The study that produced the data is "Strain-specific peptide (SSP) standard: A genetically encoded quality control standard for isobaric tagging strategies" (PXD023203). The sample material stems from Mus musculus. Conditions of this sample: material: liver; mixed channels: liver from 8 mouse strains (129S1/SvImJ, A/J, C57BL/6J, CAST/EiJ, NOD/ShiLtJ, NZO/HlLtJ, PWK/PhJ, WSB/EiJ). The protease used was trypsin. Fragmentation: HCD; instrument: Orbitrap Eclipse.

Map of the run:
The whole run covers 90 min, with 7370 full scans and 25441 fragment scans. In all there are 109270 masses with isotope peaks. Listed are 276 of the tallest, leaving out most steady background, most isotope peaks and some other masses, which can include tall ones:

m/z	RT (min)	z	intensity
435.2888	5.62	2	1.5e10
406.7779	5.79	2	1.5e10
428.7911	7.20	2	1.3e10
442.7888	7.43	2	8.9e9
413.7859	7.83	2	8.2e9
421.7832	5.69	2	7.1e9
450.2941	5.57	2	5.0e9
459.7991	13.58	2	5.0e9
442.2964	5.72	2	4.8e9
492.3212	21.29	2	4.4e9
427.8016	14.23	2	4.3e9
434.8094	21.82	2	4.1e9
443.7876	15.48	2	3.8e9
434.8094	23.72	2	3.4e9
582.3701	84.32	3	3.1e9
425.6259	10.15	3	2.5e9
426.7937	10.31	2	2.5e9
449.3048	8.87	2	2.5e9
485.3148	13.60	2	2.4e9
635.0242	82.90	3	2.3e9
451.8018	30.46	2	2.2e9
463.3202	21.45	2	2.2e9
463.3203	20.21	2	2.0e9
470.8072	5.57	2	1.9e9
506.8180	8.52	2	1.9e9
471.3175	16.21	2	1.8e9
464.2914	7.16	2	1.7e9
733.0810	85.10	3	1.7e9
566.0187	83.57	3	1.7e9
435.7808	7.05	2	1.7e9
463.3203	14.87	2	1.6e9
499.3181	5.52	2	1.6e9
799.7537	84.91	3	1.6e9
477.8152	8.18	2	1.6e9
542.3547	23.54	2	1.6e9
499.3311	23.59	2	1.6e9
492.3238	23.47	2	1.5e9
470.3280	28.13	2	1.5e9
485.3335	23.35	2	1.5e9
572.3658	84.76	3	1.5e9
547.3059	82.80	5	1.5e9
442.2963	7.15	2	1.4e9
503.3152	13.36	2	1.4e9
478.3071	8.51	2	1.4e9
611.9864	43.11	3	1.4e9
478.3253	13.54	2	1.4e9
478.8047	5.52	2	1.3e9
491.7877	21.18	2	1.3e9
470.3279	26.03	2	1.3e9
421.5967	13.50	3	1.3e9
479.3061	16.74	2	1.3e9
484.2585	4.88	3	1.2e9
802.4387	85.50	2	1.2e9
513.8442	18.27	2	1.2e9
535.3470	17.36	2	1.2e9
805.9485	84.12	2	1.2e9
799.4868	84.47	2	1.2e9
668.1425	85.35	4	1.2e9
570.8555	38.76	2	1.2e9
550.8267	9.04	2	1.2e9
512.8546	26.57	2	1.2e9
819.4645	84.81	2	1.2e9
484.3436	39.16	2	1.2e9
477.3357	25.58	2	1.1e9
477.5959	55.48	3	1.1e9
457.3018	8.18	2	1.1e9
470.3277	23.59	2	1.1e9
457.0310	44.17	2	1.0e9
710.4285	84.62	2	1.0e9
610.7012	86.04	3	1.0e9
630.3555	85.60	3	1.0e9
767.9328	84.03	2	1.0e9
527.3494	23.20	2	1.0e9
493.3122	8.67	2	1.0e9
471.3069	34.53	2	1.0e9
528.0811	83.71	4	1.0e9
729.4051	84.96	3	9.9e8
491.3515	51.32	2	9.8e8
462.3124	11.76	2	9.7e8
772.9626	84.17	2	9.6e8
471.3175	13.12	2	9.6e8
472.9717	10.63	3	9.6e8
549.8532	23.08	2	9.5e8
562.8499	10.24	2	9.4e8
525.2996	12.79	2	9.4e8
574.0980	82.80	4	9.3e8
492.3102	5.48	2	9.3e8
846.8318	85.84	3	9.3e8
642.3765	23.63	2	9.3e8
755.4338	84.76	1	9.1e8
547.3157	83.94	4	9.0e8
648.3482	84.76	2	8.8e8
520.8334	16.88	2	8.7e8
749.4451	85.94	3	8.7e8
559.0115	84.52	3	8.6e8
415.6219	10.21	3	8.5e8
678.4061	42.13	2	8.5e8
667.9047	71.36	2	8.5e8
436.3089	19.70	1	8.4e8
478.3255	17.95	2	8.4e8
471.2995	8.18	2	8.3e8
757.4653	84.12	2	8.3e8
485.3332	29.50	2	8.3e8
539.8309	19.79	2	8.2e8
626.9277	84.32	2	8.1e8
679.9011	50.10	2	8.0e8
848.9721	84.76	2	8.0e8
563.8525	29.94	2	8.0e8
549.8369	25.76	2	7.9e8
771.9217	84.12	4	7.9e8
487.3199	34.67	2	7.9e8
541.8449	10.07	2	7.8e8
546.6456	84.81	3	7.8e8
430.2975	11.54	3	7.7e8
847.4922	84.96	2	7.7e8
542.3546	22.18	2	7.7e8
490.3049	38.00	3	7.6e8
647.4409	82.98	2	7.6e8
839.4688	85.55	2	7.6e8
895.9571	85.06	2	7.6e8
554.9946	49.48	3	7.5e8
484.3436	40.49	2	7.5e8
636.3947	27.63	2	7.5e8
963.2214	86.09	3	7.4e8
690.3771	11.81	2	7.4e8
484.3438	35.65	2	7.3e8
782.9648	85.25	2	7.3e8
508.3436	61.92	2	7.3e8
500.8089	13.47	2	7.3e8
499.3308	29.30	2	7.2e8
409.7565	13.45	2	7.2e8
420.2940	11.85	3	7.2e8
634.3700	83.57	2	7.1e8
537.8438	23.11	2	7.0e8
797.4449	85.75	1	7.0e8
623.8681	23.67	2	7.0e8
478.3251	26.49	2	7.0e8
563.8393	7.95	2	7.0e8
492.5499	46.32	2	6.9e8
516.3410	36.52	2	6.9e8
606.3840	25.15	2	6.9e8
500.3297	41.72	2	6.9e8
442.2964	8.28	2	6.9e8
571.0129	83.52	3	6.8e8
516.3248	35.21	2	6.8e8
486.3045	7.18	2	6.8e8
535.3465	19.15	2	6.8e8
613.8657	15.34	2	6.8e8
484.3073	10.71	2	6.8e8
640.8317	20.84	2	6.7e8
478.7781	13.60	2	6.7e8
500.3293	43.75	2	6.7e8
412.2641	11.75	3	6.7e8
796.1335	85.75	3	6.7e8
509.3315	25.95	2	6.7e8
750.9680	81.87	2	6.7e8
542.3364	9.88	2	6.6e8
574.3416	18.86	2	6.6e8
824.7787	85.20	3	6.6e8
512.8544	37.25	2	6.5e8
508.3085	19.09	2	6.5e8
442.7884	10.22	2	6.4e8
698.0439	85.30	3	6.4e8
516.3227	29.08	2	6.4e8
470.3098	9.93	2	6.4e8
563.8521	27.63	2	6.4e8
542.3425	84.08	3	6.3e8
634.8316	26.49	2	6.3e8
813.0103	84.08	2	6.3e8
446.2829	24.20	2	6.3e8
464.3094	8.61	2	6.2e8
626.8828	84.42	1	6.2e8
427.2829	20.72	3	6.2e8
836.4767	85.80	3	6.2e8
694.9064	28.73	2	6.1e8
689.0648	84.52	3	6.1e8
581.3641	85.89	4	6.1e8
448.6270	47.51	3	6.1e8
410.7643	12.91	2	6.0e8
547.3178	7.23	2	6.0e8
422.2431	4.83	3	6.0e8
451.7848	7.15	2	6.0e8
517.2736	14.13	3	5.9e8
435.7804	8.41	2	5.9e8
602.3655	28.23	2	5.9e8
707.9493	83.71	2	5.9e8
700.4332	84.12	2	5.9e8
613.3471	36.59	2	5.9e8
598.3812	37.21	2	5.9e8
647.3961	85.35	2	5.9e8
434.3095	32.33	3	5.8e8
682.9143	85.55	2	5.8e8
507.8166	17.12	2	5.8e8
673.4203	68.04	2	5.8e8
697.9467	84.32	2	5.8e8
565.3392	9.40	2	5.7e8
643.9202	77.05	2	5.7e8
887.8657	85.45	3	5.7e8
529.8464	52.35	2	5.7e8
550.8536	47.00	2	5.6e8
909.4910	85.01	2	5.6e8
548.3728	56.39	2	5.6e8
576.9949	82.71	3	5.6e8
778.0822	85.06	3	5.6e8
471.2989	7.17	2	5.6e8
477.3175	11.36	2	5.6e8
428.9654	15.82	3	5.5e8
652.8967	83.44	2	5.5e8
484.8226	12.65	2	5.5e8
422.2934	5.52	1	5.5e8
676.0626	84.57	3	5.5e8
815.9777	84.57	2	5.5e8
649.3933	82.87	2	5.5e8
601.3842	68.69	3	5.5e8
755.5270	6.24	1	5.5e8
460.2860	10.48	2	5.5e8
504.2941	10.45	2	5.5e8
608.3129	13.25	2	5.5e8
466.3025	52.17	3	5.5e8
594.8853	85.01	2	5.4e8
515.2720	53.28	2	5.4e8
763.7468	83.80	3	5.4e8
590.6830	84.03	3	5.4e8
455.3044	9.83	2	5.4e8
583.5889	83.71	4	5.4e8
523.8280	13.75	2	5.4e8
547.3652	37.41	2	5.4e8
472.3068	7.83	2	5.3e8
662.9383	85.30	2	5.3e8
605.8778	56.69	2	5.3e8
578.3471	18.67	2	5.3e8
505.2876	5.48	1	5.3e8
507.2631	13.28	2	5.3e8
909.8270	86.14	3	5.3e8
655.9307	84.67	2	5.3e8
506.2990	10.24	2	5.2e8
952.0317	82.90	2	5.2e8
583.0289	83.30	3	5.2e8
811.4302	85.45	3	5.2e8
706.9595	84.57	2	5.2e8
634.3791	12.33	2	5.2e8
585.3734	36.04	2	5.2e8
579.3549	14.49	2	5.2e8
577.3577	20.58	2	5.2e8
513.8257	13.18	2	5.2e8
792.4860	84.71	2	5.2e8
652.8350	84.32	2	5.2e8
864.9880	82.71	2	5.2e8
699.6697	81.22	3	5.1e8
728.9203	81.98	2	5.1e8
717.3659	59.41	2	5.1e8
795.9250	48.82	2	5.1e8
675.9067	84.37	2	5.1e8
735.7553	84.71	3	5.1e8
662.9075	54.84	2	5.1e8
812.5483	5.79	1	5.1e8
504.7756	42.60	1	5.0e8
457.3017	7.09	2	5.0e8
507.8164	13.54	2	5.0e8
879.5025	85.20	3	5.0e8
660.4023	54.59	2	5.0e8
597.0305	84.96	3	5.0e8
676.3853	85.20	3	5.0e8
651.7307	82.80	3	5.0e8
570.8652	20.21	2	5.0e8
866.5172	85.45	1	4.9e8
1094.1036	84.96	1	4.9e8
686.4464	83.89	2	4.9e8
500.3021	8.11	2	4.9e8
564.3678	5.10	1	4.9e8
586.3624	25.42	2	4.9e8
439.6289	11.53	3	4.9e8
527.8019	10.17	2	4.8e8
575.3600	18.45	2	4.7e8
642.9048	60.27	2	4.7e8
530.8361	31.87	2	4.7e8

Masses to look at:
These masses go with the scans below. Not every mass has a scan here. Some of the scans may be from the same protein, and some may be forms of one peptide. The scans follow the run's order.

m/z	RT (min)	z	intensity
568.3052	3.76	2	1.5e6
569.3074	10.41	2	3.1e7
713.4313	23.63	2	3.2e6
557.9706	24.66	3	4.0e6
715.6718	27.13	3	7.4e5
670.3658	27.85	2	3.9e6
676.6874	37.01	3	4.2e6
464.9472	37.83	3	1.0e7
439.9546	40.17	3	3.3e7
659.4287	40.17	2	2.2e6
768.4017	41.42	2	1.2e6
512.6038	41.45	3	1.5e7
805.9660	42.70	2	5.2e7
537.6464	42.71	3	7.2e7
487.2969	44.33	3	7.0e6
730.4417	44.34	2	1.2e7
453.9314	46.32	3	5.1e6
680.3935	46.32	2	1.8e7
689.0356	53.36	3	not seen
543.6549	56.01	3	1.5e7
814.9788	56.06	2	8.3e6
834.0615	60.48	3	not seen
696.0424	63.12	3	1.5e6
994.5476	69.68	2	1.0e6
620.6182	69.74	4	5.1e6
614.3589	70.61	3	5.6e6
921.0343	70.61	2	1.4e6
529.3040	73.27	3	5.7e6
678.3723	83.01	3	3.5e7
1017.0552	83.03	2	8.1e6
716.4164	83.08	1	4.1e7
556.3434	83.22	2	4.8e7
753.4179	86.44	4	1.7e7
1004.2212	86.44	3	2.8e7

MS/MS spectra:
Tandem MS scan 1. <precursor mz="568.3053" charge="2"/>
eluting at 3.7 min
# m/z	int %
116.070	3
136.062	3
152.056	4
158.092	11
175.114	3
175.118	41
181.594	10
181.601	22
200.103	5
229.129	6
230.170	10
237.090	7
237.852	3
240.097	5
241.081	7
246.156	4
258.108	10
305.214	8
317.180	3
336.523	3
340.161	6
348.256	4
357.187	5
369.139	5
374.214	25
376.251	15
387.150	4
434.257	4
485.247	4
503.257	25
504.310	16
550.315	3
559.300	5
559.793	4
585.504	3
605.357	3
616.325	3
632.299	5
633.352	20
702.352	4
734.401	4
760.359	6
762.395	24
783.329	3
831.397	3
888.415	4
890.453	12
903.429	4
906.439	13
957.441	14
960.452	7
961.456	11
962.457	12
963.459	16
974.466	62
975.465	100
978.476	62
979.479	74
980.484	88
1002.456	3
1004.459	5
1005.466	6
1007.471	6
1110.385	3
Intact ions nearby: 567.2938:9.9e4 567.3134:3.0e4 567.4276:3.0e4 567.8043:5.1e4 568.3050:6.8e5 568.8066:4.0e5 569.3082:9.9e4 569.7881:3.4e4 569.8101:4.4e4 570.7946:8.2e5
Rank 1: (+304.21)-AQEEQAR (99%)
From: DDRGK domain-containing protein 1 (Ddrgk1, Q80WW9)
Matched peaks: y1 at 175.118 | y3 at 374.214 | y4 at 503.257 | b4 at 762.395 | b3 at 633.352 | b2 at 504.310 | b1 at 376.251 | b5 at 890.453 | y1-17 at 158.092 | whole tag at 305.214 | y6 at 760.359 | y2-17 at 229.129 | y5 at 632.299 | internal QEE-18 at 369.139 | precursor-18^2+ at 559.300 | y3-17 at 357.187 | precursor-17^2+ at 559.793 | y2 at 246.156 | internal QEE at 387.150 | a4 at 734.401 | a1 at 348.256 | y4-18 at 485.247 | a3 at 605.357 | b3-17 at 616.325

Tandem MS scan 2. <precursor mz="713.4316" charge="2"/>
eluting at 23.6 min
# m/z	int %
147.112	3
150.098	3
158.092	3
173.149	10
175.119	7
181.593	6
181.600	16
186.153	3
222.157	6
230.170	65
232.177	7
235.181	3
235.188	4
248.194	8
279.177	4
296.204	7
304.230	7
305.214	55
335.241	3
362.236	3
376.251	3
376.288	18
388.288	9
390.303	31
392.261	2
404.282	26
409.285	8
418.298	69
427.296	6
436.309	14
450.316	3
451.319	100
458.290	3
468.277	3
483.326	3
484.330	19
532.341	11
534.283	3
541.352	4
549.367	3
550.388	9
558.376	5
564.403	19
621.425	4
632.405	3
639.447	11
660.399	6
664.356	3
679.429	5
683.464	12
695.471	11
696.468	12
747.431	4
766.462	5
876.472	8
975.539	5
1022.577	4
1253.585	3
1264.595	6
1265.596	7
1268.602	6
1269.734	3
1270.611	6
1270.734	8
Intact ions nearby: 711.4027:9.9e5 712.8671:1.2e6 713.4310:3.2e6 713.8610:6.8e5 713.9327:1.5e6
Rank 1: (+304.21)-VQQSEVK(+304.21) (99%)
From: Perilipin-2 (Plin2, P43883)
Matched peaks: y1 at 451.319 | whole tag at 305.214 | b1 at 404.282 | a1 at 376.288 | b2 at 532.341 | y2 at 550.388 | b5 at 876.472 | b3 at 660.399 | b6 at 975.539 | y4 at 766.462 | y3 at 679.429 | y6 at 1022.577 | b4 at 747.431 | a3 at 632.405

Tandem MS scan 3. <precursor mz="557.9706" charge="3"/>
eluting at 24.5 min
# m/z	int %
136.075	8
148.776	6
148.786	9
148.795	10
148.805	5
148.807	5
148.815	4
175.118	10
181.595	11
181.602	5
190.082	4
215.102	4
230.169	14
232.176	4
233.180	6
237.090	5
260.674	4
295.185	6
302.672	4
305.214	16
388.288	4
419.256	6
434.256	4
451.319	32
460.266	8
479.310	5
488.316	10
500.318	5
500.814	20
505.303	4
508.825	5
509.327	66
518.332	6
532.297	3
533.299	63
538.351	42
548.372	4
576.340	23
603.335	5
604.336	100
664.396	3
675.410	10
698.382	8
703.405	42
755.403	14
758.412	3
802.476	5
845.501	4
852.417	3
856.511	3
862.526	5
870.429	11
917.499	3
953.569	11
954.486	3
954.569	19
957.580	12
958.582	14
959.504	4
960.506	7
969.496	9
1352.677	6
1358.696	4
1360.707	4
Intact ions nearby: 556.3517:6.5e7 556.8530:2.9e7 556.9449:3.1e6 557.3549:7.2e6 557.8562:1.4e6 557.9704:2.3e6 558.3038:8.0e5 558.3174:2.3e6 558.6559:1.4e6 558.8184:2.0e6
Rank 1: (+304.21)-GGNAVVDGC(+57.02)SK(+304.21) (99%)
From: Glutamate--cysteine ligase catalytic subunit (Gclc, P97494)
Matched peaks: b4 at 604.336 | b3 at 533.299 | b5 at 703.405 | y2 at 538.351 | y1 at 451.319 | a4 at 576.340 | whole tag at 305.214 | y4 at 755.403 | y5 at 870.429 | a5 at 675.410 | y6 at 969.496 | y3 at 698.382 | b2 at 419.256 | b6 at 802.476 | a3 at 505.303 | y2-18^2+ at 260.674 | internal VD at 215.102 | b7 at 917.499 | y5-18 at 852.417

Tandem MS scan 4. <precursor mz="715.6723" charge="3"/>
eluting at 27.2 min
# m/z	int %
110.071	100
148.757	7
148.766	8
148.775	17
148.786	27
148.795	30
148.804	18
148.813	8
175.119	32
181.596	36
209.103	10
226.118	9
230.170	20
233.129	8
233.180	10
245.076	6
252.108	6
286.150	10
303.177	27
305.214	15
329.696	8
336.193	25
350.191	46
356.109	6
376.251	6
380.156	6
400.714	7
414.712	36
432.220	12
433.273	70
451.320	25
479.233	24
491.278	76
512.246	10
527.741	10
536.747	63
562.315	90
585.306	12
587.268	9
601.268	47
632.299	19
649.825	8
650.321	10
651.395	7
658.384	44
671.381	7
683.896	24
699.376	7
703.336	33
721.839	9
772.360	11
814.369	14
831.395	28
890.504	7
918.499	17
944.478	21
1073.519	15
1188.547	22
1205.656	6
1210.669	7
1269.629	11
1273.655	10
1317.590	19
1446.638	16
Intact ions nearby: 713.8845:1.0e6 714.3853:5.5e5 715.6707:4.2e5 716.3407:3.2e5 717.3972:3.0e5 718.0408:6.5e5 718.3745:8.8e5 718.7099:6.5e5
Rank 1: (+304.21)-ADAHEEDELQAAEEQR (99%)
From: Coiled-coil domain-containing protein 93 (Ccdc93, Q8R3S9)
Matched peaks: immonium H at 110.071 | b3 at 562.315 | b2 at 491.278 | b7^2+ at 536.747 | b8^2+ at 601.268 | b4^2+ at 350.191 | b5^2+ at 414.712 | y6 at 703.336 | y1 at 175.119 | y7 at 831.395 | y2 at 303.177 | b6^2+ at 479.233 | y10 at 1188.547 | y8 at 944.478 | y11 at 1317.590 | y5 at 632.299 | y12 at 1446.638 | y9 at 1073.519 | whole tag at 305.214 | y7-17 at 814.369 | y3 at 432.220 | internal AH at 209.103 | b7-18^2+ at 527.741 | y2-17 at 286.150 | b10^2+ at 721.839 | b4 at 699.376 | a4 at 671.381 | internal ED at 245.076 | b1 at 376.251
Probably mixed in: (+304.21)-QPQPYHNEL (2+), giving y4 at 512.246 | b3 at 658.384 | y6 at 772.360 | b5 at 918.499

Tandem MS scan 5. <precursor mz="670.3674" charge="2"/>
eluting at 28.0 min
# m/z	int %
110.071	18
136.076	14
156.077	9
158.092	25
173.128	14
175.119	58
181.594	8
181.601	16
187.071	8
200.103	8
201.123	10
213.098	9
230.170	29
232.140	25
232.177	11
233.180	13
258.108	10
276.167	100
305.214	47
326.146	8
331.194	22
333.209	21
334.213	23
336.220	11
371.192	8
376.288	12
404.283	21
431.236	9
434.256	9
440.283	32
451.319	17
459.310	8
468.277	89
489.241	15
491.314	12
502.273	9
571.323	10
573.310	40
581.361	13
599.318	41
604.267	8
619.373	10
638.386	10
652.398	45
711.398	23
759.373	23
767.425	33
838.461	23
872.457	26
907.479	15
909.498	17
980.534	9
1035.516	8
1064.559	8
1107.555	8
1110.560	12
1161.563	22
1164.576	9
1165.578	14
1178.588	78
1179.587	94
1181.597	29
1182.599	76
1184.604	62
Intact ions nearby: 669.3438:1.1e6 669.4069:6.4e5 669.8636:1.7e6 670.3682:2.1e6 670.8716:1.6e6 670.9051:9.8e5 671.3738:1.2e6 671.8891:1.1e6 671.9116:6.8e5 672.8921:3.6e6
Rank 1: (+304.21)-YLGEAAAQGR (99%)
From: Glutaminase liver isoform, mitochondrial (Gls2, Q571F8)
Matched peaks: b1 at 468.277 | y1 at 175.119 | whole tag at 305.214 | y6 at 573.310 | b4 at 767.425 | a1 at 440.283 | y9 at 872.457 | y1-17 at 158.092 | y2 at 232.140 | b5 at 838.461 | y8 at 759.373 | b6 at 909.498 | immonium Y at 136.076 | b2 at 581.361 | b3 at 638.386 | internal GEA at 258.108 | b7 at 980.534 | y5 at 502.273 | y4 at 431.236 | internal LGEA at 371.192

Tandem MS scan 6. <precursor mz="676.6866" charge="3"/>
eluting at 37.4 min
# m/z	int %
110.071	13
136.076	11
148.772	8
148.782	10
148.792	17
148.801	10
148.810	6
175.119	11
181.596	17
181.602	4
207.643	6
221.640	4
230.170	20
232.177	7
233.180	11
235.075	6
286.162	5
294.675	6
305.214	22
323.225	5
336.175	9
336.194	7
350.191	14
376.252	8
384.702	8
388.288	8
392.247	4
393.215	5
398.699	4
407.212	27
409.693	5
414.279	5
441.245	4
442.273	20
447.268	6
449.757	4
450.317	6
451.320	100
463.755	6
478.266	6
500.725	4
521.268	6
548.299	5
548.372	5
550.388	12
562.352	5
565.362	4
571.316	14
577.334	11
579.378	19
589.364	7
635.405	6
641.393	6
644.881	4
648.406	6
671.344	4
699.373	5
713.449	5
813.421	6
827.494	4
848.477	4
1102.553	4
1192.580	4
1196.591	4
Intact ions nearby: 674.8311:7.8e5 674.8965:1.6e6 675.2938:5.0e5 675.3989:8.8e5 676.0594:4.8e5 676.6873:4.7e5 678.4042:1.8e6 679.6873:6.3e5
Rank 1: (+304.21)-HEQGIDC(+57.02)GGGYVK(+304.21) (99%)
From: Calreticulin (Calr4, G5CPP0)
Matched peaks: y1 at 451.320 | whole tag at 305.214 | b1 at 442.273 | b2 at 571.316 | b3^2+ at 350.191 | immonium H at 110.071 | y2 at 550.388 | immonium Y at 136.076 | b2^2+ at 286.162 | a1 at 414.279 | b3 at 699.373 | y3 at 713.449 | b1^2+ at 221.640 | y5 at 827.494

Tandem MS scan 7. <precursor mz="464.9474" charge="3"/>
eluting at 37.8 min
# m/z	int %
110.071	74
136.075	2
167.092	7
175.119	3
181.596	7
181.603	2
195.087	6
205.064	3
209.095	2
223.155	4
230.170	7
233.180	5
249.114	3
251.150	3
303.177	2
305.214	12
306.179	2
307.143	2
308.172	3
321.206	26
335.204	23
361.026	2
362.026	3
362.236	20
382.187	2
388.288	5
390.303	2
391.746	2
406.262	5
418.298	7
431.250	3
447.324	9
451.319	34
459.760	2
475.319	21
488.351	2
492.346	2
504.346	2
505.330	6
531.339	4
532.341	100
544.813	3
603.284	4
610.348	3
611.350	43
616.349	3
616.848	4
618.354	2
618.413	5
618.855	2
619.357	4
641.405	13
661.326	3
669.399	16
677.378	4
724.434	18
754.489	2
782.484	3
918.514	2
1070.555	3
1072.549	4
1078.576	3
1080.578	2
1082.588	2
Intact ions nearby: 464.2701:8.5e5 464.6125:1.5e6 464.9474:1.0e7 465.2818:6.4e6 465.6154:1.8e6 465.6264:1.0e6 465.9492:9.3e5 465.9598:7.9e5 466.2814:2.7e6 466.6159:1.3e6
Rank 1: (+304.21)-GIGHLC(+57.02)K(+304.21) (99%)
From: L-serine dehydratase/L-threonine deaminase (Sds, Q8VBT2)
Matched peaks: b3 at 532.341 | immonium H at 110.071 | y2 at 611.350 | y1 at 451.319 | b4^2+ at 335.204 | b2 at 475.319 | b1 at 362.236 | y3 at 724.434 | b4 at 669.399 | a4 at 641.405 | whole tag at 305.214 | a2 at 447.324 | internal GH-28 at 167.092 | internal GH at 195.087 | internal HL-28 at 223.155 | internal IGH at 308.172 | y4^2+ at 431.250 | internal HL at 251.150 | b5 at 782.484 | y2^2+ at 306.179 | y5 at 918.514 | b5^2+ at 391.746 | a3 at 504.346 | y5^2+ at 459.760 | a5 at 754.489

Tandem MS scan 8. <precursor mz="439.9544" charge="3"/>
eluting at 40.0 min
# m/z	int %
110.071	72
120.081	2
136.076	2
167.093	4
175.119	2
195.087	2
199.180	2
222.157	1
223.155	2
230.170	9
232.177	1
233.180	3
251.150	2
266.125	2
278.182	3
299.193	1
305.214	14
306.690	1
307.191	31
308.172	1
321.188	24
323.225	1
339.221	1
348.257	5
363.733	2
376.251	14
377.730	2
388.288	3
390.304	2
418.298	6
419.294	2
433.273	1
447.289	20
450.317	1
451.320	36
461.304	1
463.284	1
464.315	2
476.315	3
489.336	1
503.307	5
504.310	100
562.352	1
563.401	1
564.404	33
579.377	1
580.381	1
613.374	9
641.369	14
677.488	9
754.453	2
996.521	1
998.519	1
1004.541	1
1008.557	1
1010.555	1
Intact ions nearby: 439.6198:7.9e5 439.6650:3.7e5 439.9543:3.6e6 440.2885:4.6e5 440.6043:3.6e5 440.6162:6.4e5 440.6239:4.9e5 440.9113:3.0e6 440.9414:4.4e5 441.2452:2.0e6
Rank 1: (+304.21)-AAGHLLK(+304.21) (99%)
From: Methyltransferase-like 26 (Mettl26, Q9DCS2)
Matched peaks: b3 at 504.310 | immonium H at 110.071 | y1 at 451.320 | y2 at 564.404 | b4^2+ at 321.188 | b2 at 447.289 | whole tag at 305.214 | b4 at 641.369 | b1 at 376.251 | y3 at 677.488 | a4 at 613.374 | a1 at 348.257 | internal GH-28 at 167.093 | a3 at 476.315 | b5^2+ at 377.730 | a2 at 419.294 | internal HL-28 at 223.155 | internal HL at 251.150 | internal AGH at 266.125 | internal GH at 195.087 | b5 at 754.453 | internal GHL at 308.172

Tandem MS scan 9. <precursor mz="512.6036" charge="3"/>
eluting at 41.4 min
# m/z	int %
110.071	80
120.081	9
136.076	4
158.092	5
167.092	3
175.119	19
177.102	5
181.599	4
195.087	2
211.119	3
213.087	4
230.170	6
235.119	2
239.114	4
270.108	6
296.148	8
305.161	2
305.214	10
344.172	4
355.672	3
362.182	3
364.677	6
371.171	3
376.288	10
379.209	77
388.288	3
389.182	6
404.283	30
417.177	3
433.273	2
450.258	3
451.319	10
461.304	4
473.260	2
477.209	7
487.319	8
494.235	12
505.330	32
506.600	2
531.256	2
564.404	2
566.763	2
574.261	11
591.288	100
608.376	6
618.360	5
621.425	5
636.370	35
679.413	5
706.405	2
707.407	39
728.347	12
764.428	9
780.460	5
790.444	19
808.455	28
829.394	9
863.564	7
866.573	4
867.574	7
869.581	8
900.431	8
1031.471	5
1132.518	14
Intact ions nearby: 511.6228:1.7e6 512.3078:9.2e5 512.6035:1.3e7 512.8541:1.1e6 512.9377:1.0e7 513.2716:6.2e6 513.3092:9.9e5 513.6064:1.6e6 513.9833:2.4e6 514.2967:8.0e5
Rank 1: (+304.21)-VTMATHPDGFR (99%)
From: Aspartate dehydrogenase domain-containing protein (Aspdh, Q9DCQ2)
Matched peaks: y5 at 591.288 | immonium H at 110.071 | y3 at 379.209 | b4 at 707.407 | b3 at 636.370 | b2 at 505.330 | b1 at 404.283 | b5 at 808.455 | b5-18 at 790.444 | y1 at 175.119 | y10 at 1132.518 | y4 at 494.235 | y6 at 728.347 | y5-17 at 574.261 | whole tag at 305.214 | a1 at 376.288 | immonium F at 120.081 | y7 at 829.394 | y8 at 900.431 | b2-18 at 487.319 | y5^2+ at 296.148 | y4-17 at 477.209 | y6^2+ at 364.677 | internal PDG at 270.108 | a3 at 608.376 | b3-18 at 618.360 | y1-17 at 158.092 | a5 at 780.460 | y9 at 1031.471 | a4 at 679.413 | internal PD at 213.087 | internal TH at 239.114 | y3-17 at 362.182 | y6-18^2+ at 355.672 | internal PDGF at 417.177 | internal TH-28 at 211.119 | y2-17 at 305.161 | internal HP at 235.119 | y10^2+ at 566.763 | b6^2+ at 473.260 | precursor-18^3+ at 506.600

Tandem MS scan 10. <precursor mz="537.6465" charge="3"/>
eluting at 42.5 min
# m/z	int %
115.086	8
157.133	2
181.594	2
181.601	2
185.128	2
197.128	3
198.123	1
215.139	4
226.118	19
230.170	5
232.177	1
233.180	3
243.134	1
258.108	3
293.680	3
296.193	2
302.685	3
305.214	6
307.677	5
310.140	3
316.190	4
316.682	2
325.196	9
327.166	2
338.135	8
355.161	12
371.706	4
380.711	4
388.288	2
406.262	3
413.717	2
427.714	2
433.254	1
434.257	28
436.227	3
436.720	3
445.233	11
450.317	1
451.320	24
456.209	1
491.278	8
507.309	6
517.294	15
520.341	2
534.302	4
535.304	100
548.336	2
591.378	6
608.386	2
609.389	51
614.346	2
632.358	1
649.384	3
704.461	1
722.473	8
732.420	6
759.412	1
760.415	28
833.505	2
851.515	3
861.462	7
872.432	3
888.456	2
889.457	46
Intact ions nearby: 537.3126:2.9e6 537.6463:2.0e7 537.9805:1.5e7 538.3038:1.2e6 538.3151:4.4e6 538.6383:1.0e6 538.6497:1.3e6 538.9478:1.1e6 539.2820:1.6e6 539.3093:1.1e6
Rank 1: (+304.21)-ETPQEIASK(+304.21) (99%)
From: Sorbitol dehydrogenase (Sord, Q64442)
Matched peaks: b2 at 535.304 | y3 at 609.389 | b5 at 889.457 | b4 at 760.415 | b1 at 434.257 | y1 at 451.320 | internal PQ at 226.118 | b2-18 at 517.294 | internal PQE at 355.161 | y4 at 722.473 | a5 at 861.462 | y3-18 at 591.378 | a2 at 507.309 | a4 at 732.420 | whole tag at 305.214 | internal EI-28 at 215.139 | y5 at 851.515 | a1 at 406.262 | internal QE at 258.108 | b5-17 at 872.432 | b3-18 at 614.346 | y2-18 at 520.341 | internal IA-28 at 157.133 | internal TPQ at 327.166 | internal IA at 185.128 | y5-18 at 833.505 | y3-18^2+ at 296.193 | y4-18 at 704.461 | internal PQ-28 at 198.123 | b3 at 632.358 | internal EI at 243.134 | internal TPQE at 456.209

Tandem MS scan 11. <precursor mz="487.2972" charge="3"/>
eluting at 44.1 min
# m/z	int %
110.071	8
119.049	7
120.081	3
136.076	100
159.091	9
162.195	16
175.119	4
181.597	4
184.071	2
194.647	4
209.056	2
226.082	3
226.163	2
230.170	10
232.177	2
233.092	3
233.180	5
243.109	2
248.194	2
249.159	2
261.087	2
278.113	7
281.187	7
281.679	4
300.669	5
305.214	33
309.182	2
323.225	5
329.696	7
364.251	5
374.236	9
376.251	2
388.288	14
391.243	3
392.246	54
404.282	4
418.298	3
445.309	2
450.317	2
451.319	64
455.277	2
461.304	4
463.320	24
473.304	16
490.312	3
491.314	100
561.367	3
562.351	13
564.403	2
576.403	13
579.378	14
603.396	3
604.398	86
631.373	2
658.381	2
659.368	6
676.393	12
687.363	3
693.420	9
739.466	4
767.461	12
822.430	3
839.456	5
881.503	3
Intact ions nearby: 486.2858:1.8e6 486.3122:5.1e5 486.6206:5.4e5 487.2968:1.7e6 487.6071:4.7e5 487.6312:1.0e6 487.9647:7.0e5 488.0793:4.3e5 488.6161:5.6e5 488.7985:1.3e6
Rank 1: (+304.21)-SVLYNQK(+304.21) (99%)
From: UDP-glucuronosyltransferase 2A3 (Ugt2a3, Q8BWQ1)
Matched peaks: b2 at 491.314 | immonium Y at 136.076 | b3 at 604.398 | y1 at 451.319 | b1 at 392.246 | whole tag at 305.214 | a2 at 463.320 | b2-18 at 473.304 | y2 at 579.378 | y2-17 at 562.351 | a3 at 576.403 | y3-17 at 676.393 | b4 at 767.461 | y3 at 693.420 | internal YN at 278.113 | y4-17 at 839.456 | a1 at 364.251 | a4 at 739.466 | y2-17^2+ at 281.679 | b5 at 881.503 | y2-18 at 561.367 | y1^2+ at 226.163 | internal NQ at 243.109

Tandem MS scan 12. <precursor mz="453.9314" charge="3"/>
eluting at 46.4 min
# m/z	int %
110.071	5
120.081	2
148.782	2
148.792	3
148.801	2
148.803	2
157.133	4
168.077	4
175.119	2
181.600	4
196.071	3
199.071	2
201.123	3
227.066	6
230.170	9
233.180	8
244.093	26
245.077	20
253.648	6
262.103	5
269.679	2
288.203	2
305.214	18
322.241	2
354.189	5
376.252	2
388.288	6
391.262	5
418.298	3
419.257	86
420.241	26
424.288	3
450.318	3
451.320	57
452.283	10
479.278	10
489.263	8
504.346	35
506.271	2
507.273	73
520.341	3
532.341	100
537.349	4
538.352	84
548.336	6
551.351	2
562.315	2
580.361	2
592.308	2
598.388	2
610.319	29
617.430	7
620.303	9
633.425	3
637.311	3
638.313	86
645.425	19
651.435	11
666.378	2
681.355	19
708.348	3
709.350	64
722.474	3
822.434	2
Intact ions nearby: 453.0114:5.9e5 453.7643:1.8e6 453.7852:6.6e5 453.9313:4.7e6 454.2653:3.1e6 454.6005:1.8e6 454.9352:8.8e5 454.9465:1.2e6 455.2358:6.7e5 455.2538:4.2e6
Rank 1: (+304.21)-DSMALSK(+304.21) (99%)
From: L-serine dehydratase/L-threonine deaminase (Sds, Q8VBT2)
Matched peaks: b3 at 638.313 | y2 at 538.352 | b2 at 507.273 | b4 at 709.350 | y1 at 451.320 | a3 at 610.319 | b1 at 420.241 | a4 at 681.355 | whole tag at 305.214 | y3 at 651.435 | a2 at 479.278 | b3-18 at 620.303 | b2-18 at 489.263 | y4 at 722.474 | y2-18 at 520.341 | y3-18 at 633.425 | internal LS at 201.123 | b5 at 822.434 | y2^2+ at 269.679

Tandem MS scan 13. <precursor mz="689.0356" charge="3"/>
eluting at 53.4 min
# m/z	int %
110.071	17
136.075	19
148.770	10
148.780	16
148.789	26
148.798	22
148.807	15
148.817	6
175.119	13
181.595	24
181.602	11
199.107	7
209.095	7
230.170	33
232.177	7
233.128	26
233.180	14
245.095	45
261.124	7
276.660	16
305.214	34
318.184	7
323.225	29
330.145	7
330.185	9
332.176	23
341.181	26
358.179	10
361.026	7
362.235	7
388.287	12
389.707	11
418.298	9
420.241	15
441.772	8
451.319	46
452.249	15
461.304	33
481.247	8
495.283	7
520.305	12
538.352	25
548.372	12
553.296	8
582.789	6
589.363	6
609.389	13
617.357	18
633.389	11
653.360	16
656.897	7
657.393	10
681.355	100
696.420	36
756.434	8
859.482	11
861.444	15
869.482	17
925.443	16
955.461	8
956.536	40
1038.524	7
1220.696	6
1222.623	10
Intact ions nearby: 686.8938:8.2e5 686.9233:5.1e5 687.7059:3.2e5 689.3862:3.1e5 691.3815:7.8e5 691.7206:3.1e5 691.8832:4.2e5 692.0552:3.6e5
Rank 1: (+304.21)-M(+15.99)TQPM(+15.99)IAPYSASK(+304.21) (99%)
From: 11-beta-hydroxysteroid dehydrogenase 1 (Hsd11b1, P50172)
Matched peaks: b3 at 681.355 | y1 at 451.319 | y6 at 956.536 | y4 at 696.420 | whole tag at 305.214 | y2 at 538.352 | immonium Y at 136.075 | b3-64 at 617.357 | a3 at 653.360 | b5 at 925.443 | b5-64 at 861.444 | b1 at 452.249 | y3 at 609.389 | y5 at 859.482 | internal PM(+15.99)I at 358.179 | b2 at 553.296 | b6 at 1038.524

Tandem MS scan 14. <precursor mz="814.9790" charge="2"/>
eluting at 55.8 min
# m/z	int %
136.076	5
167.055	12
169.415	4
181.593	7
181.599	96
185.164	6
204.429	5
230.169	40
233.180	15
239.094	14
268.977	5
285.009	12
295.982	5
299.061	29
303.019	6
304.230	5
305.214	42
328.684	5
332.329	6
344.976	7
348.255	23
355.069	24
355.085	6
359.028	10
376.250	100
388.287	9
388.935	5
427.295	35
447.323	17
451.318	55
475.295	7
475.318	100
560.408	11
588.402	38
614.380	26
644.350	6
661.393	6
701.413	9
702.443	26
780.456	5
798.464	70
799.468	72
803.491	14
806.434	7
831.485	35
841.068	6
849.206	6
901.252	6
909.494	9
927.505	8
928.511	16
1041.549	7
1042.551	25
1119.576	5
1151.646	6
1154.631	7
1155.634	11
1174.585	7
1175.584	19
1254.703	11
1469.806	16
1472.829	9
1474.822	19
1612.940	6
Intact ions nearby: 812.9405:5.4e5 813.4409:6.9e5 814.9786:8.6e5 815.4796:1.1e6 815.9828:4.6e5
Rank 1: (+304.21)-AVINEPSYK(+304.21) (99%)
From: UDP-glucuronosyltransferase 2A3 (Ugt2a3, Q8BWQ1)
Matched peaks: b1 at 376.250 | b2 at 475.318 | y4 at 798.464 | y1 at 451.318 | whole tag at 305.214 | b3 at 588.402 | b5 at 831.485 | b4 at 702.443 | y2 at 614.380 | a1 at 348.255 | a2 at 447.323 | a5 at 803.491 | a3 at 560.408 | y3 at 701.413 | y5-18 at 909.494 | y5 at 927.505 | y6 at 1041.549 | y7 at 1154.631 | y4-18 at 780.456 | immonium Y at 136.076

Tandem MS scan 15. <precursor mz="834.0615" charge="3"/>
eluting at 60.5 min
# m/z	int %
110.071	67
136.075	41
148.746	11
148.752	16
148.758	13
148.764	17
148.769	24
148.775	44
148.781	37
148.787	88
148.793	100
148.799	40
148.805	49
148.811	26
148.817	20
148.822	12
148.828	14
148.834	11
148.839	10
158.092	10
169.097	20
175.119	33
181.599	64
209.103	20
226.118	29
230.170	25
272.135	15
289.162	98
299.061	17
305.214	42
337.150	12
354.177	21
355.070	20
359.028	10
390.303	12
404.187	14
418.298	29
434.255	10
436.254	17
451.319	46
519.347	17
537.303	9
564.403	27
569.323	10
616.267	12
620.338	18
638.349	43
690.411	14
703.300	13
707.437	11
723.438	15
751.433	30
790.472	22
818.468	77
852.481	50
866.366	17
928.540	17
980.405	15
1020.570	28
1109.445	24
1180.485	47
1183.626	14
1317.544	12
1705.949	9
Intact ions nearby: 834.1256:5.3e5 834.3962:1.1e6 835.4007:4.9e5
Rank 1: (+304.21)-MTTLTPAYHAENYSPDDNR (99%)
From: Glutamine-dependent NAD(+) synthetase (Nadsyn1, Q711T7)
Matched peaks: y2 at 289.162 | immonium H at 110.071 | b5 at 852.481 | y10 at 1180.485 | b3 at 638.349 | whole tag at 305.214 | immonium Y at 136.075 | y1 at 175.119 | b4 at 751.433 | b7 at 1020.570 | y9 at 1109.445 | b3-18 at 620.338 | b1 at 436.254 | y7 at 866.366 | a4 at 723.438 | y8 at 980.405 | y2-17 at 272.135 | b8 at 1183.626 | y3 at 404.187 | y6 at 703.300 | y5 at 616.267 | y11 at 1317.544 | y1-17 at 158.092 | b2 at 537.303

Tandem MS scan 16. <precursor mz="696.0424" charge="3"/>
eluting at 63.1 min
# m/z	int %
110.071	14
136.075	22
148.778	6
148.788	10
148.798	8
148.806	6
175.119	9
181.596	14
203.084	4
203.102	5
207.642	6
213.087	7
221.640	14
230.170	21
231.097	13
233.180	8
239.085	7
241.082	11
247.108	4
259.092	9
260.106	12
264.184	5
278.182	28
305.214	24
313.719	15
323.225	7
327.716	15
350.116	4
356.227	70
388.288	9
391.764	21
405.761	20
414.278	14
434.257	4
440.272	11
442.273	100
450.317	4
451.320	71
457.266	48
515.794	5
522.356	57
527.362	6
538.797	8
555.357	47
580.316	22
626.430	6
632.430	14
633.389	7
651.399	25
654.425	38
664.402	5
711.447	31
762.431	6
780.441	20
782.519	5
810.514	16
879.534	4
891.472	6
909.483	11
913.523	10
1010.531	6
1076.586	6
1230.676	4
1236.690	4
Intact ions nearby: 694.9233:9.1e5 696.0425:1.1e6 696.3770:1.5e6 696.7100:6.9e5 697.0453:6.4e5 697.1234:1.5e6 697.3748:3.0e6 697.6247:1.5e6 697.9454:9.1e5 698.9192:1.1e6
Rank 1: (+304.21)-HLVGVCYTEEEAK(+304.21) (99%)
From: Cytochrome c1, heme protein, mitochondrial (Cyc1, Q9D0M3)
Matched peaks: b1 at 442.273 | y1 at 451.320 | b4^2+ at 356.227 | y2 at 522.356 | b6^2+ at 457.266 | b2 at 555.357 | b3 at 654.425 | b4 at 711.447 | b2^2+ at 278.182 | y3 at 651.399 | whole tag at 305.214 | b8-18^2+ at 580.316 | immonium Y at 136.075 | y4 at 780.441 | b5^2+ at 405.761 | b5 at 810.514 | b3^2+ at 327.716 | immonium H at 110.071 | a1 at 414.278 | b1^2+ at 221.640 | internal TE at 231.097 | internal GVC at 260.106 | y5 at 909.483 | internal EE-18 at 241.082 | b6 at 913.523 | internal EE at 259.092 | b7^2+ at 538.797 | internal TE-18 at 213.087 | y3-18 at 633.389 | a3 at 626.430 | y6 at 1010.531 | y4-18 at 762.431 | b7 at 1076.586 | y5-18 at 891.472 | a2 at 527.362 | internal TE-28 at 203.102 | a5 at 782.519 | internal VC at 203.084

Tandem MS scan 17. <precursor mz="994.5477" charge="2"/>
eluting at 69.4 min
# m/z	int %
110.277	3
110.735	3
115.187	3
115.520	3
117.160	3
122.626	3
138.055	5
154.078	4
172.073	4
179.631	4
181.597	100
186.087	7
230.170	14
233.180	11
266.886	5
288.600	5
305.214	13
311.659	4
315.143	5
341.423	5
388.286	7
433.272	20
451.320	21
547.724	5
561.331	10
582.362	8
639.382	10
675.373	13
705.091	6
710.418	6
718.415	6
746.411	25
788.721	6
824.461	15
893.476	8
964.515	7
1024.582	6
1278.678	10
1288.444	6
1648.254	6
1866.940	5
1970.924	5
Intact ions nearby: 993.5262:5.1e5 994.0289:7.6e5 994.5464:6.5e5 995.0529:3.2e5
Rank 1: (+304.21)-QQNAFATVNAGMK(+304.21) (99%)
From: Aldehyde oxidase 3 (Aox3, G3X982)
Matched peaks: b4 at 746.411 | y1 at 451.320 | b1 at 433.272 | y5 at 824.461 | b3 at 675.373 | whole tag at 305.214 | b2 at 561.331 | y3 at 639.382 | b9 at 1278.678 | b5 at 893.476 | y2 at 582.362 | b6 at 964.515 | y4 at 710.418 | a4 at 718.415 | y7 at 1024.582

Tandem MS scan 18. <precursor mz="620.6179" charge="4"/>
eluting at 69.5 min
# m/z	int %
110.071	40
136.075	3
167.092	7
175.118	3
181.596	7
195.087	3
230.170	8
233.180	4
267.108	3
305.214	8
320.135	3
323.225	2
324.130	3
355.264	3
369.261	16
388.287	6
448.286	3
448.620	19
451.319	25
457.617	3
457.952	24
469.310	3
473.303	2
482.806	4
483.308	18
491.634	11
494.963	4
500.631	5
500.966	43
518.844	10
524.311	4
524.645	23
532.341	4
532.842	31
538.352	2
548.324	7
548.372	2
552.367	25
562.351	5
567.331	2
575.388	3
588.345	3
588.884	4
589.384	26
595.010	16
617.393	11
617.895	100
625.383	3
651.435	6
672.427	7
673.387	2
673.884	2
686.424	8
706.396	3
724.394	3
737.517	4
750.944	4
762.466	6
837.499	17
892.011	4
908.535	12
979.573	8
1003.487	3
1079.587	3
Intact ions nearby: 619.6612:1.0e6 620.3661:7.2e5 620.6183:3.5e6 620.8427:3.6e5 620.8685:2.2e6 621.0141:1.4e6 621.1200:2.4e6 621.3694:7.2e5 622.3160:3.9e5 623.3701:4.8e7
Rank 1: (+304.21)-K(+304.21)PMVLGHEAAGT(+27.99)VTK(+304.21) (90%)
From: Sorbitol dehydrogenase (Sord, Q64442)
Matched peaks: b6^2+ at 617.895 | b8^3+ at 500.966 | immonium H at 110.071 | b4^2+ at 532.842 | b5^2+ at 589.384 | y2 at 552.367 | y1 at 451.319 | b7^3+ at 457.952 | b9^3+ at 524.645 | b3^2+ at 483.308 | y5 at 837.499 | b1^2+ at 369.261 | y6 at 908.535 | y7 at 979.573 | b7^2+ at 686.424 | whole tag at 305.214 | b10^3+ at 548.324 | internal GH-28 at 167.092 | y4-18 at 762.466 | y3 at 651.435 | b8^2+ at 750.944 | b1 at 737.517 | internal HE at 267.108 | internal GH at 195.087 | internal GHE at 324.130 | b11^3+ at 567.331

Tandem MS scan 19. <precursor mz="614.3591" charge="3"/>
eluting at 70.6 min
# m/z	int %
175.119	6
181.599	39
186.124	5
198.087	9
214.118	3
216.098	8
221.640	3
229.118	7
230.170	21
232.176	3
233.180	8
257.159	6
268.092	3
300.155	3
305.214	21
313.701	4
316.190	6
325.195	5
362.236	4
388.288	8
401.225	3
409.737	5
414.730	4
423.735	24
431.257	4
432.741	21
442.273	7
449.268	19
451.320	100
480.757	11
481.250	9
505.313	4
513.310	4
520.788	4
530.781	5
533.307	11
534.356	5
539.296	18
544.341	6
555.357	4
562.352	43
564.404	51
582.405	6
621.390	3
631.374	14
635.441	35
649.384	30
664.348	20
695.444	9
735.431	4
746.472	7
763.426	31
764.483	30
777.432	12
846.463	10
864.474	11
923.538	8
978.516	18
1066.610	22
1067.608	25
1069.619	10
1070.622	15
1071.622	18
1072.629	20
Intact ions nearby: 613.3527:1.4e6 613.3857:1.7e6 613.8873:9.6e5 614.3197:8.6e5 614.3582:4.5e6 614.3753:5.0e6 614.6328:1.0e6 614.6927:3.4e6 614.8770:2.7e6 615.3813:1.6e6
Rank 1: (+304.21)-GSLSNTNVEALK(+304.21) (99%)
From: Acetyl-coenzyme A thioesterase (Acot12, Q9DBK0)
Matched peaks: y1 at 451.320 | y2 at 564.404 | b3 at 562.352 | y3 at 635.441 | b5 at 763.426 | y4 at 764.483 | b4 at 649.384 | whole tag at 305.214 | b2 at 449.268 | b7 at 978.516 | b4-18 at 631.374 | b6 at 864.474 | b6-18 at 846.463 | internal NT-18 at 198.087 | internal NT at 216.098 | y4-18 at 746.472 | internal VE at 229.118 | b3-18 at 544.341 | a3 at 534.356 | internal NV-28 at 186.124 | b2-18 at 431.257 | a5 at 735.431 | b1 at 362.236 | internal VEA at 300.155 | internal NV at 214.118 | a4 at 621.390

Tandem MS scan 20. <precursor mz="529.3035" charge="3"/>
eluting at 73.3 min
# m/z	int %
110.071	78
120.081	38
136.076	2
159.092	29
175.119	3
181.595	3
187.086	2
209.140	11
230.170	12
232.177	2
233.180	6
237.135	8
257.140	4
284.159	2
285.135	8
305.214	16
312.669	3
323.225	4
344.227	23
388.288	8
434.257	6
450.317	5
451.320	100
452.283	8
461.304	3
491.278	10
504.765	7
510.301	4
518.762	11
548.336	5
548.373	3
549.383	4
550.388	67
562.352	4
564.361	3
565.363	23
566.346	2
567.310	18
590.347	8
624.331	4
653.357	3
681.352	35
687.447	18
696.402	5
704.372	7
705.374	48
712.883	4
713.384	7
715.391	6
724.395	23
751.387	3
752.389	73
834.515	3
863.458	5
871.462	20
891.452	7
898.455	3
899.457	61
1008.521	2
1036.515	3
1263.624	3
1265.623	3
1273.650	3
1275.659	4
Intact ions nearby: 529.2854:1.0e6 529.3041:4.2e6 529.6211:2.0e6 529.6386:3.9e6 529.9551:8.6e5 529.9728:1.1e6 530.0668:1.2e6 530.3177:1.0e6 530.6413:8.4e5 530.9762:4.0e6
Rank 1: (+304.21)-FDGGAFHVK(+304.21) (99%)
From: Hydroxyproline dehydrogenase (Prodh2, Q8VCZ9)
Matched peaks: y1 at 451.320 | immonium H at 110.071 | b5 at 752.389 | y2 at 550.388 | b6 at 899.457 | immonium F at 120.081 | b4 at 681.352 | a5 at 724.395 | y3^2+ at 344.227 | a6 at 871.462 | b2 at 567.310 | y3 at 687.447 | whole tag at 305.214 | b7^2+ at 518.762 | internal HV-28 at 209.140 | b1 at 452.283 | internal FH at 285.135 | internal HV at 237.135 | internal FH-28 at 257.140 | b3 at 624.331 | y7^2+ at 510.301 | b7 at 1036.515 | y4 at 834.515 | a4 at 653.357 | a7 at 1008.521

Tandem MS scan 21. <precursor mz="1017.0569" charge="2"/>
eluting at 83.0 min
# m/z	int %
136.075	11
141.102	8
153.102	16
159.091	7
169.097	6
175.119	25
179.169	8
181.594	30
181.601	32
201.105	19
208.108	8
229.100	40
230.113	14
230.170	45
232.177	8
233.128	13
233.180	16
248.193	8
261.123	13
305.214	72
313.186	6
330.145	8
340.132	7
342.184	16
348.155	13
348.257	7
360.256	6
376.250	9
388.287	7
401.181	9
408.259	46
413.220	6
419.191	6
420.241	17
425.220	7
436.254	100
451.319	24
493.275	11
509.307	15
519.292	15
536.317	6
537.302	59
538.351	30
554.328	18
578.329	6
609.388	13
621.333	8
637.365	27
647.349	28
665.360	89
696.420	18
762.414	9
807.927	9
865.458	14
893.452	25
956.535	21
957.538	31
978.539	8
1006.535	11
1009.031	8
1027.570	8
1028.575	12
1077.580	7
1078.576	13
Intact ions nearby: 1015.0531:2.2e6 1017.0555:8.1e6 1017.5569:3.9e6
Against scan 13, this peptide measures about 31.99 Da lighter. Shared peaks include scan 13's y1, y2, y3, y4 and y6. Moved by the same mass: scan 13's b5 to 893.452, b6 to 1006.535.
Rank 1: (+304.21)-MTQPMIAPYSASK(+304.21) (99%)
From: 11-beta-hydroxysteroid dehydrogenase 1 (Hsd11b1, P50172)
Matched peaks: b1 at 436.254 | b3 at 665.360 | whole tag at 305.214 | b2 at 537.302 | a1 at 408.259 | internal PM at 229.100 | y2 at 538.351 | b3-18 at 647.349 | a3 at 637.365 | b5 at 893.452 | y1 at 451.319 | y6 at 956.535 | internal PM-28 at 201.105 | y4 at 696.420 | internal PMI at 342.184 | b2-18 at 519.292 | a2 at 509.307 | a5 at 865.458 | internal TQ at 230.113 | internal PY at 261.123 | internal PY-28 at 233.128 | internal PYS at 348.155 | y3 at 609.388 | immonium Y at 136.075 | b6 at 1006.535 | b4 at 762.414 | internal PYS-18 at 330.145 | internal AP-28 at 141.102 | y7 at 1027.570 | a6 at 978.539 | b7 at 1077.580 | internal APYS at 419.191 | internal PMIA at 413.220 | internal AP at 169.097

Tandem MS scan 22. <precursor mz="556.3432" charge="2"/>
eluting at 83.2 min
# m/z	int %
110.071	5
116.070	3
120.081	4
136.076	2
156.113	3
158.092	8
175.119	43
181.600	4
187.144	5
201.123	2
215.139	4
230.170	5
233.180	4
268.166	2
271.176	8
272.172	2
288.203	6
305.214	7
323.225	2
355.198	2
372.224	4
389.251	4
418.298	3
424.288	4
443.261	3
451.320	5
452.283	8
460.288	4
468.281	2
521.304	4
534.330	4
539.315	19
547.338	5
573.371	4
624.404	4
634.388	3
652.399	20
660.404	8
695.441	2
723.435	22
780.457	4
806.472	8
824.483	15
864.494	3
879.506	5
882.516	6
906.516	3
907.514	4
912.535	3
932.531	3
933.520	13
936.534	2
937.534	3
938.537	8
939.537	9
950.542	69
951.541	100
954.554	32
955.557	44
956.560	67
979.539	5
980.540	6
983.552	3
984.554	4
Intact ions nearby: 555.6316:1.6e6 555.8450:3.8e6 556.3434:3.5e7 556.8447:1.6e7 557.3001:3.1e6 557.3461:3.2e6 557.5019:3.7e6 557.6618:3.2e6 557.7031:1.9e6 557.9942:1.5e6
Rank 1: (+304.21)-FSIATLR (99%)
From: Cytochrome P450 2A12 (Cyp2a12, P56593) (or a close relative)
Matched peaks: y1 at 175.119 | b4 at 723.435 | b3 at 652.399 | b2 at 539.315 | b5 at 824.483 | b1 at 452.283 | y6 at 660.404 | y2-17 at 271.176 | b5-18 at 806.472 | y1-17 at 158.092 | whole tag at 305.214 | y2 at 288.203 | precursor-18^2+ at 547.338 | y4 at 460.288 | immonium F at 120.081 | b2-18 at 521.304 | a1 at 424.288 | y3-17 at 372.224 | a3 at 624.404 | y5 at 573.371 | y3 at 389.251 | y4-17 at 443.261 | b3-18 at 634.388 | a4 at 695.441

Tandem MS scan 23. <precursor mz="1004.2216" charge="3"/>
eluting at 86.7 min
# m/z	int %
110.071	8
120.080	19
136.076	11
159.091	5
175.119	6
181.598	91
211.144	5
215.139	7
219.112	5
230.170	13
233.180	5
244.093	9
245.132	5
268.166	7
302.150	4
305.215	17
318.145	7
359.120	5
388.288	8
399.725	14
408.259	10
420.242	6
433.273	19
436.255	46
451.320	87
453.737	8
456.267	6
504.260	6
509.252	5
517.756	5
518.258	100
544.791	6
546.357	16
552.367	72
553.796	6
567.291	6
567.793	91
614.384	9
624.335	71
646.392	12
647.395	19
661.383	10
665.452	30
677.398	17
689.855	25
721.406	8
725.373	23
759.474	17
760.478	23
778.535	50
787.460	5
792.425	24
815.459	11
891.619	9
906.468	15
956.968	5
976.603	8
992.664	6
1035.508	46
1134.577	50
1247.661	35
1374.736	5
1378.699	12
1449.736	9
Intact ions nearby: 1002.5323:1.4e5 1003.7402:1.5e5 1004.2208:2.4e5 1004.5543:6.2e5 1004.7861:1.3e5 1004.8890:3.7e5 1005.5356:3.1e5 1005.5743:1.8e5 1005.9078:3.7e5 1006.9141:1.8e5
Rank 1: (+304.21)-QLMDNEVLMAFTSYATIILTK(+304.21) (99%)
From: Microsomal glutathione S-transferase 1 (Mgst1, Q91VS7)
Matched peaks: y1 at 451.320 | y2 at 552.367 | b7 at 1134.577 | y4 at 778.535 | b6 at 1035.508 | b8 at 1247.661 | y3 at 665.452 | b4 at 792.425 | immonium F at 120.080 | b1 at 433.273 | whole tag at 305.215 | b3 at 677.398 | b2 at 546.357 | b5 at 906.468 | b9 at 1378.699 | immonium Y at 136.076 | y5 at 891.619 | b10 at 1449.736 | internal NE at 244.093 | internal TI at 215.139 | y6 at 992.664 | internal AF at 219.112 | internal LM at 245.132 | internal DNE at 359.120

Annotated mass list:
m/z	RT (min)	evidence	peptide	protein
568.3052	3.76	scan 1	(+304.21)-AQEEQAR	Ddrgk1
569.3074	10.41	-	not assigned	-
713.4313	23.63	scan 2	(+304.21)-VQQSEVK(+304.21)	Plin2
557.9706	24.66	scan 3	(+304.21)-GGNAVVDGC(+57.02)SK(+304.21)	Gclc
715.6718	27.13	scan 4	(+304.21)-ADAHEEDELQAAEEQR	Ccdc93
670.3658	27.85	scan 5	(+304.21)-YLGEAAAQGR	Gls2
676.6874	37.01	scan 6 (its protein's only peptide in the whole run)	(+304.21)-HEQGIDC(+57.02)GGGYVK(+304.21)	Calr4 (rests on one peptide)
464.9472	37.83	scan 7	(+304.21)-GIGHLC(+57.02)K(+304.21)	Sds
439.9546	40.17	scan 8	(+304.21)-AAGHLLK(+304.21)	Mettl26
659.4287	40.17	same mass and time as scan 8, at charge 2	(+304.21)-AAGHLLK(+304.21)	Mettl26
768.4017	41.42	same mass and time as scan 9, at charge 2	(+304.21)-VTMATHPDGFR	Aspdh
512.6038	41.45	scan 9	(+304.21)-VTMATHPDGFR	Aspdh
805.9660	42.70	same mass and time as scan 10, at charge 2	(+304.21)-ETPQEIASK(+304.21)	Sord
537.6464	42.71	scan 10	(+304.21)-ETPQEIASK(+304.21)	Sord
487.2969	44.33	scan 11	(+304.21)-SVLYNQK(+304.21)	Ugt2a3
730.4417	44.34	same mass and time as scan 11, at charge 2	(+304.21)-SVLYNQK(+304.21)	Ugt2a3
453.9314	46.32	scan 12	(+304.21)-DSMALSK(+304.21)	Sds
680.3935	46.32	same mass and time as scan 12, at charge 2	(+304.21)-DSMALSK(+304.21)	Sds
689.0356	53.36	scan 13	(+304.21)-M(+15.99)TQPM(+15.99)IAPYSASK(+304.21)	Hsd11b1
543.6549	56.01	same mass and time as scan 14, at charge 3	(+304.21)-AVINEPSYK(+304.21)	Ugt2a3
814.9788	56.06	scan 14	(+304.21)-AVINEPSYK(+304.21)	Ugt2a3
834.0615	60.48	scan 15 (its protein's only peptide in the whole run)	(+304.21)-MTTLTPAYHAENYSPDDNR	Nadsyn1 (rests on one peptide)
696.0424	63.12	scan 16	(+304.21)-HLVGVCYTEEEAK(+304.21)	Cyc1
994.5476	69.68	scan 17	(+304.21)-QQNAFATVNAGMK(+304.21)	Aox3
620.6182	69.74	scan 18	(+304.21)-K(+304.21)PMVLGHEAAGT(+27.99)VTK(+304.21)	Sord
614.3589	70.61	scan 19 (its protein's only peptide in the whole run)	(+304.21)-GSLSNTNVEALK(+304.21)	Acot12 (rests on one peptide)
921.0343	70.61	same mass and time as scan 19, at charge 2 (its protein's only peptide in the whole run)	(+304.21)-GSLSNTNVEALK(+304.21)	Acot12 (rests on one peptide)
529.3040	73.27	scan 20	(+304.21)-FDGGAFHVK(+304.21)	Prodh2
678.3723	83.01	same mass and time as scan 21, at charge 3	(+304.21)-MTQPMIAPYSASK(+304.21)	Hsd11b1
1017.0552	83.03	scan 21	(+304.21)-MTQPMIAPYSASK(+304.21)	Hsd11b1
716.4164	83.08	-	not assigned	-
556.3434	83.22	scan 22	(+304.21)-FSIATLR	Cyp2a12 (or a close relative)
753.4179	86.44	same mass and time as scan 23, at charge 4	(+304.21)-QLMDNEVLMAFTSYATIILTK(+304.21)	Mgst1
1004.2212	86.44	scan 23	(+304.21)-QLMDNEVLMAFTSYATIILTK(+304.21)	Mgst1

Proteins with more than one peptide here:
- Scans 7 and 12: 2 peptides of L-serine dehydratase/L-threonine deaminase (Sds, Q8VBT2). These scans cover residues 15-21 and 44-50 of its 327 residues.
- Scans 10 and 18: 2 peptides of Sorbitol dehydrogenase (Sord, Q64442). These scans cover residues 64-78 and 227-235 of its 357 residues.
- Scans 11 and 14: 2 peptides of UDP-glucuronosyltransferase 2A3 (Ugt2a3, Q8BWQ1). These scans cover residues 129-135 and 431-439 of its 534 residues.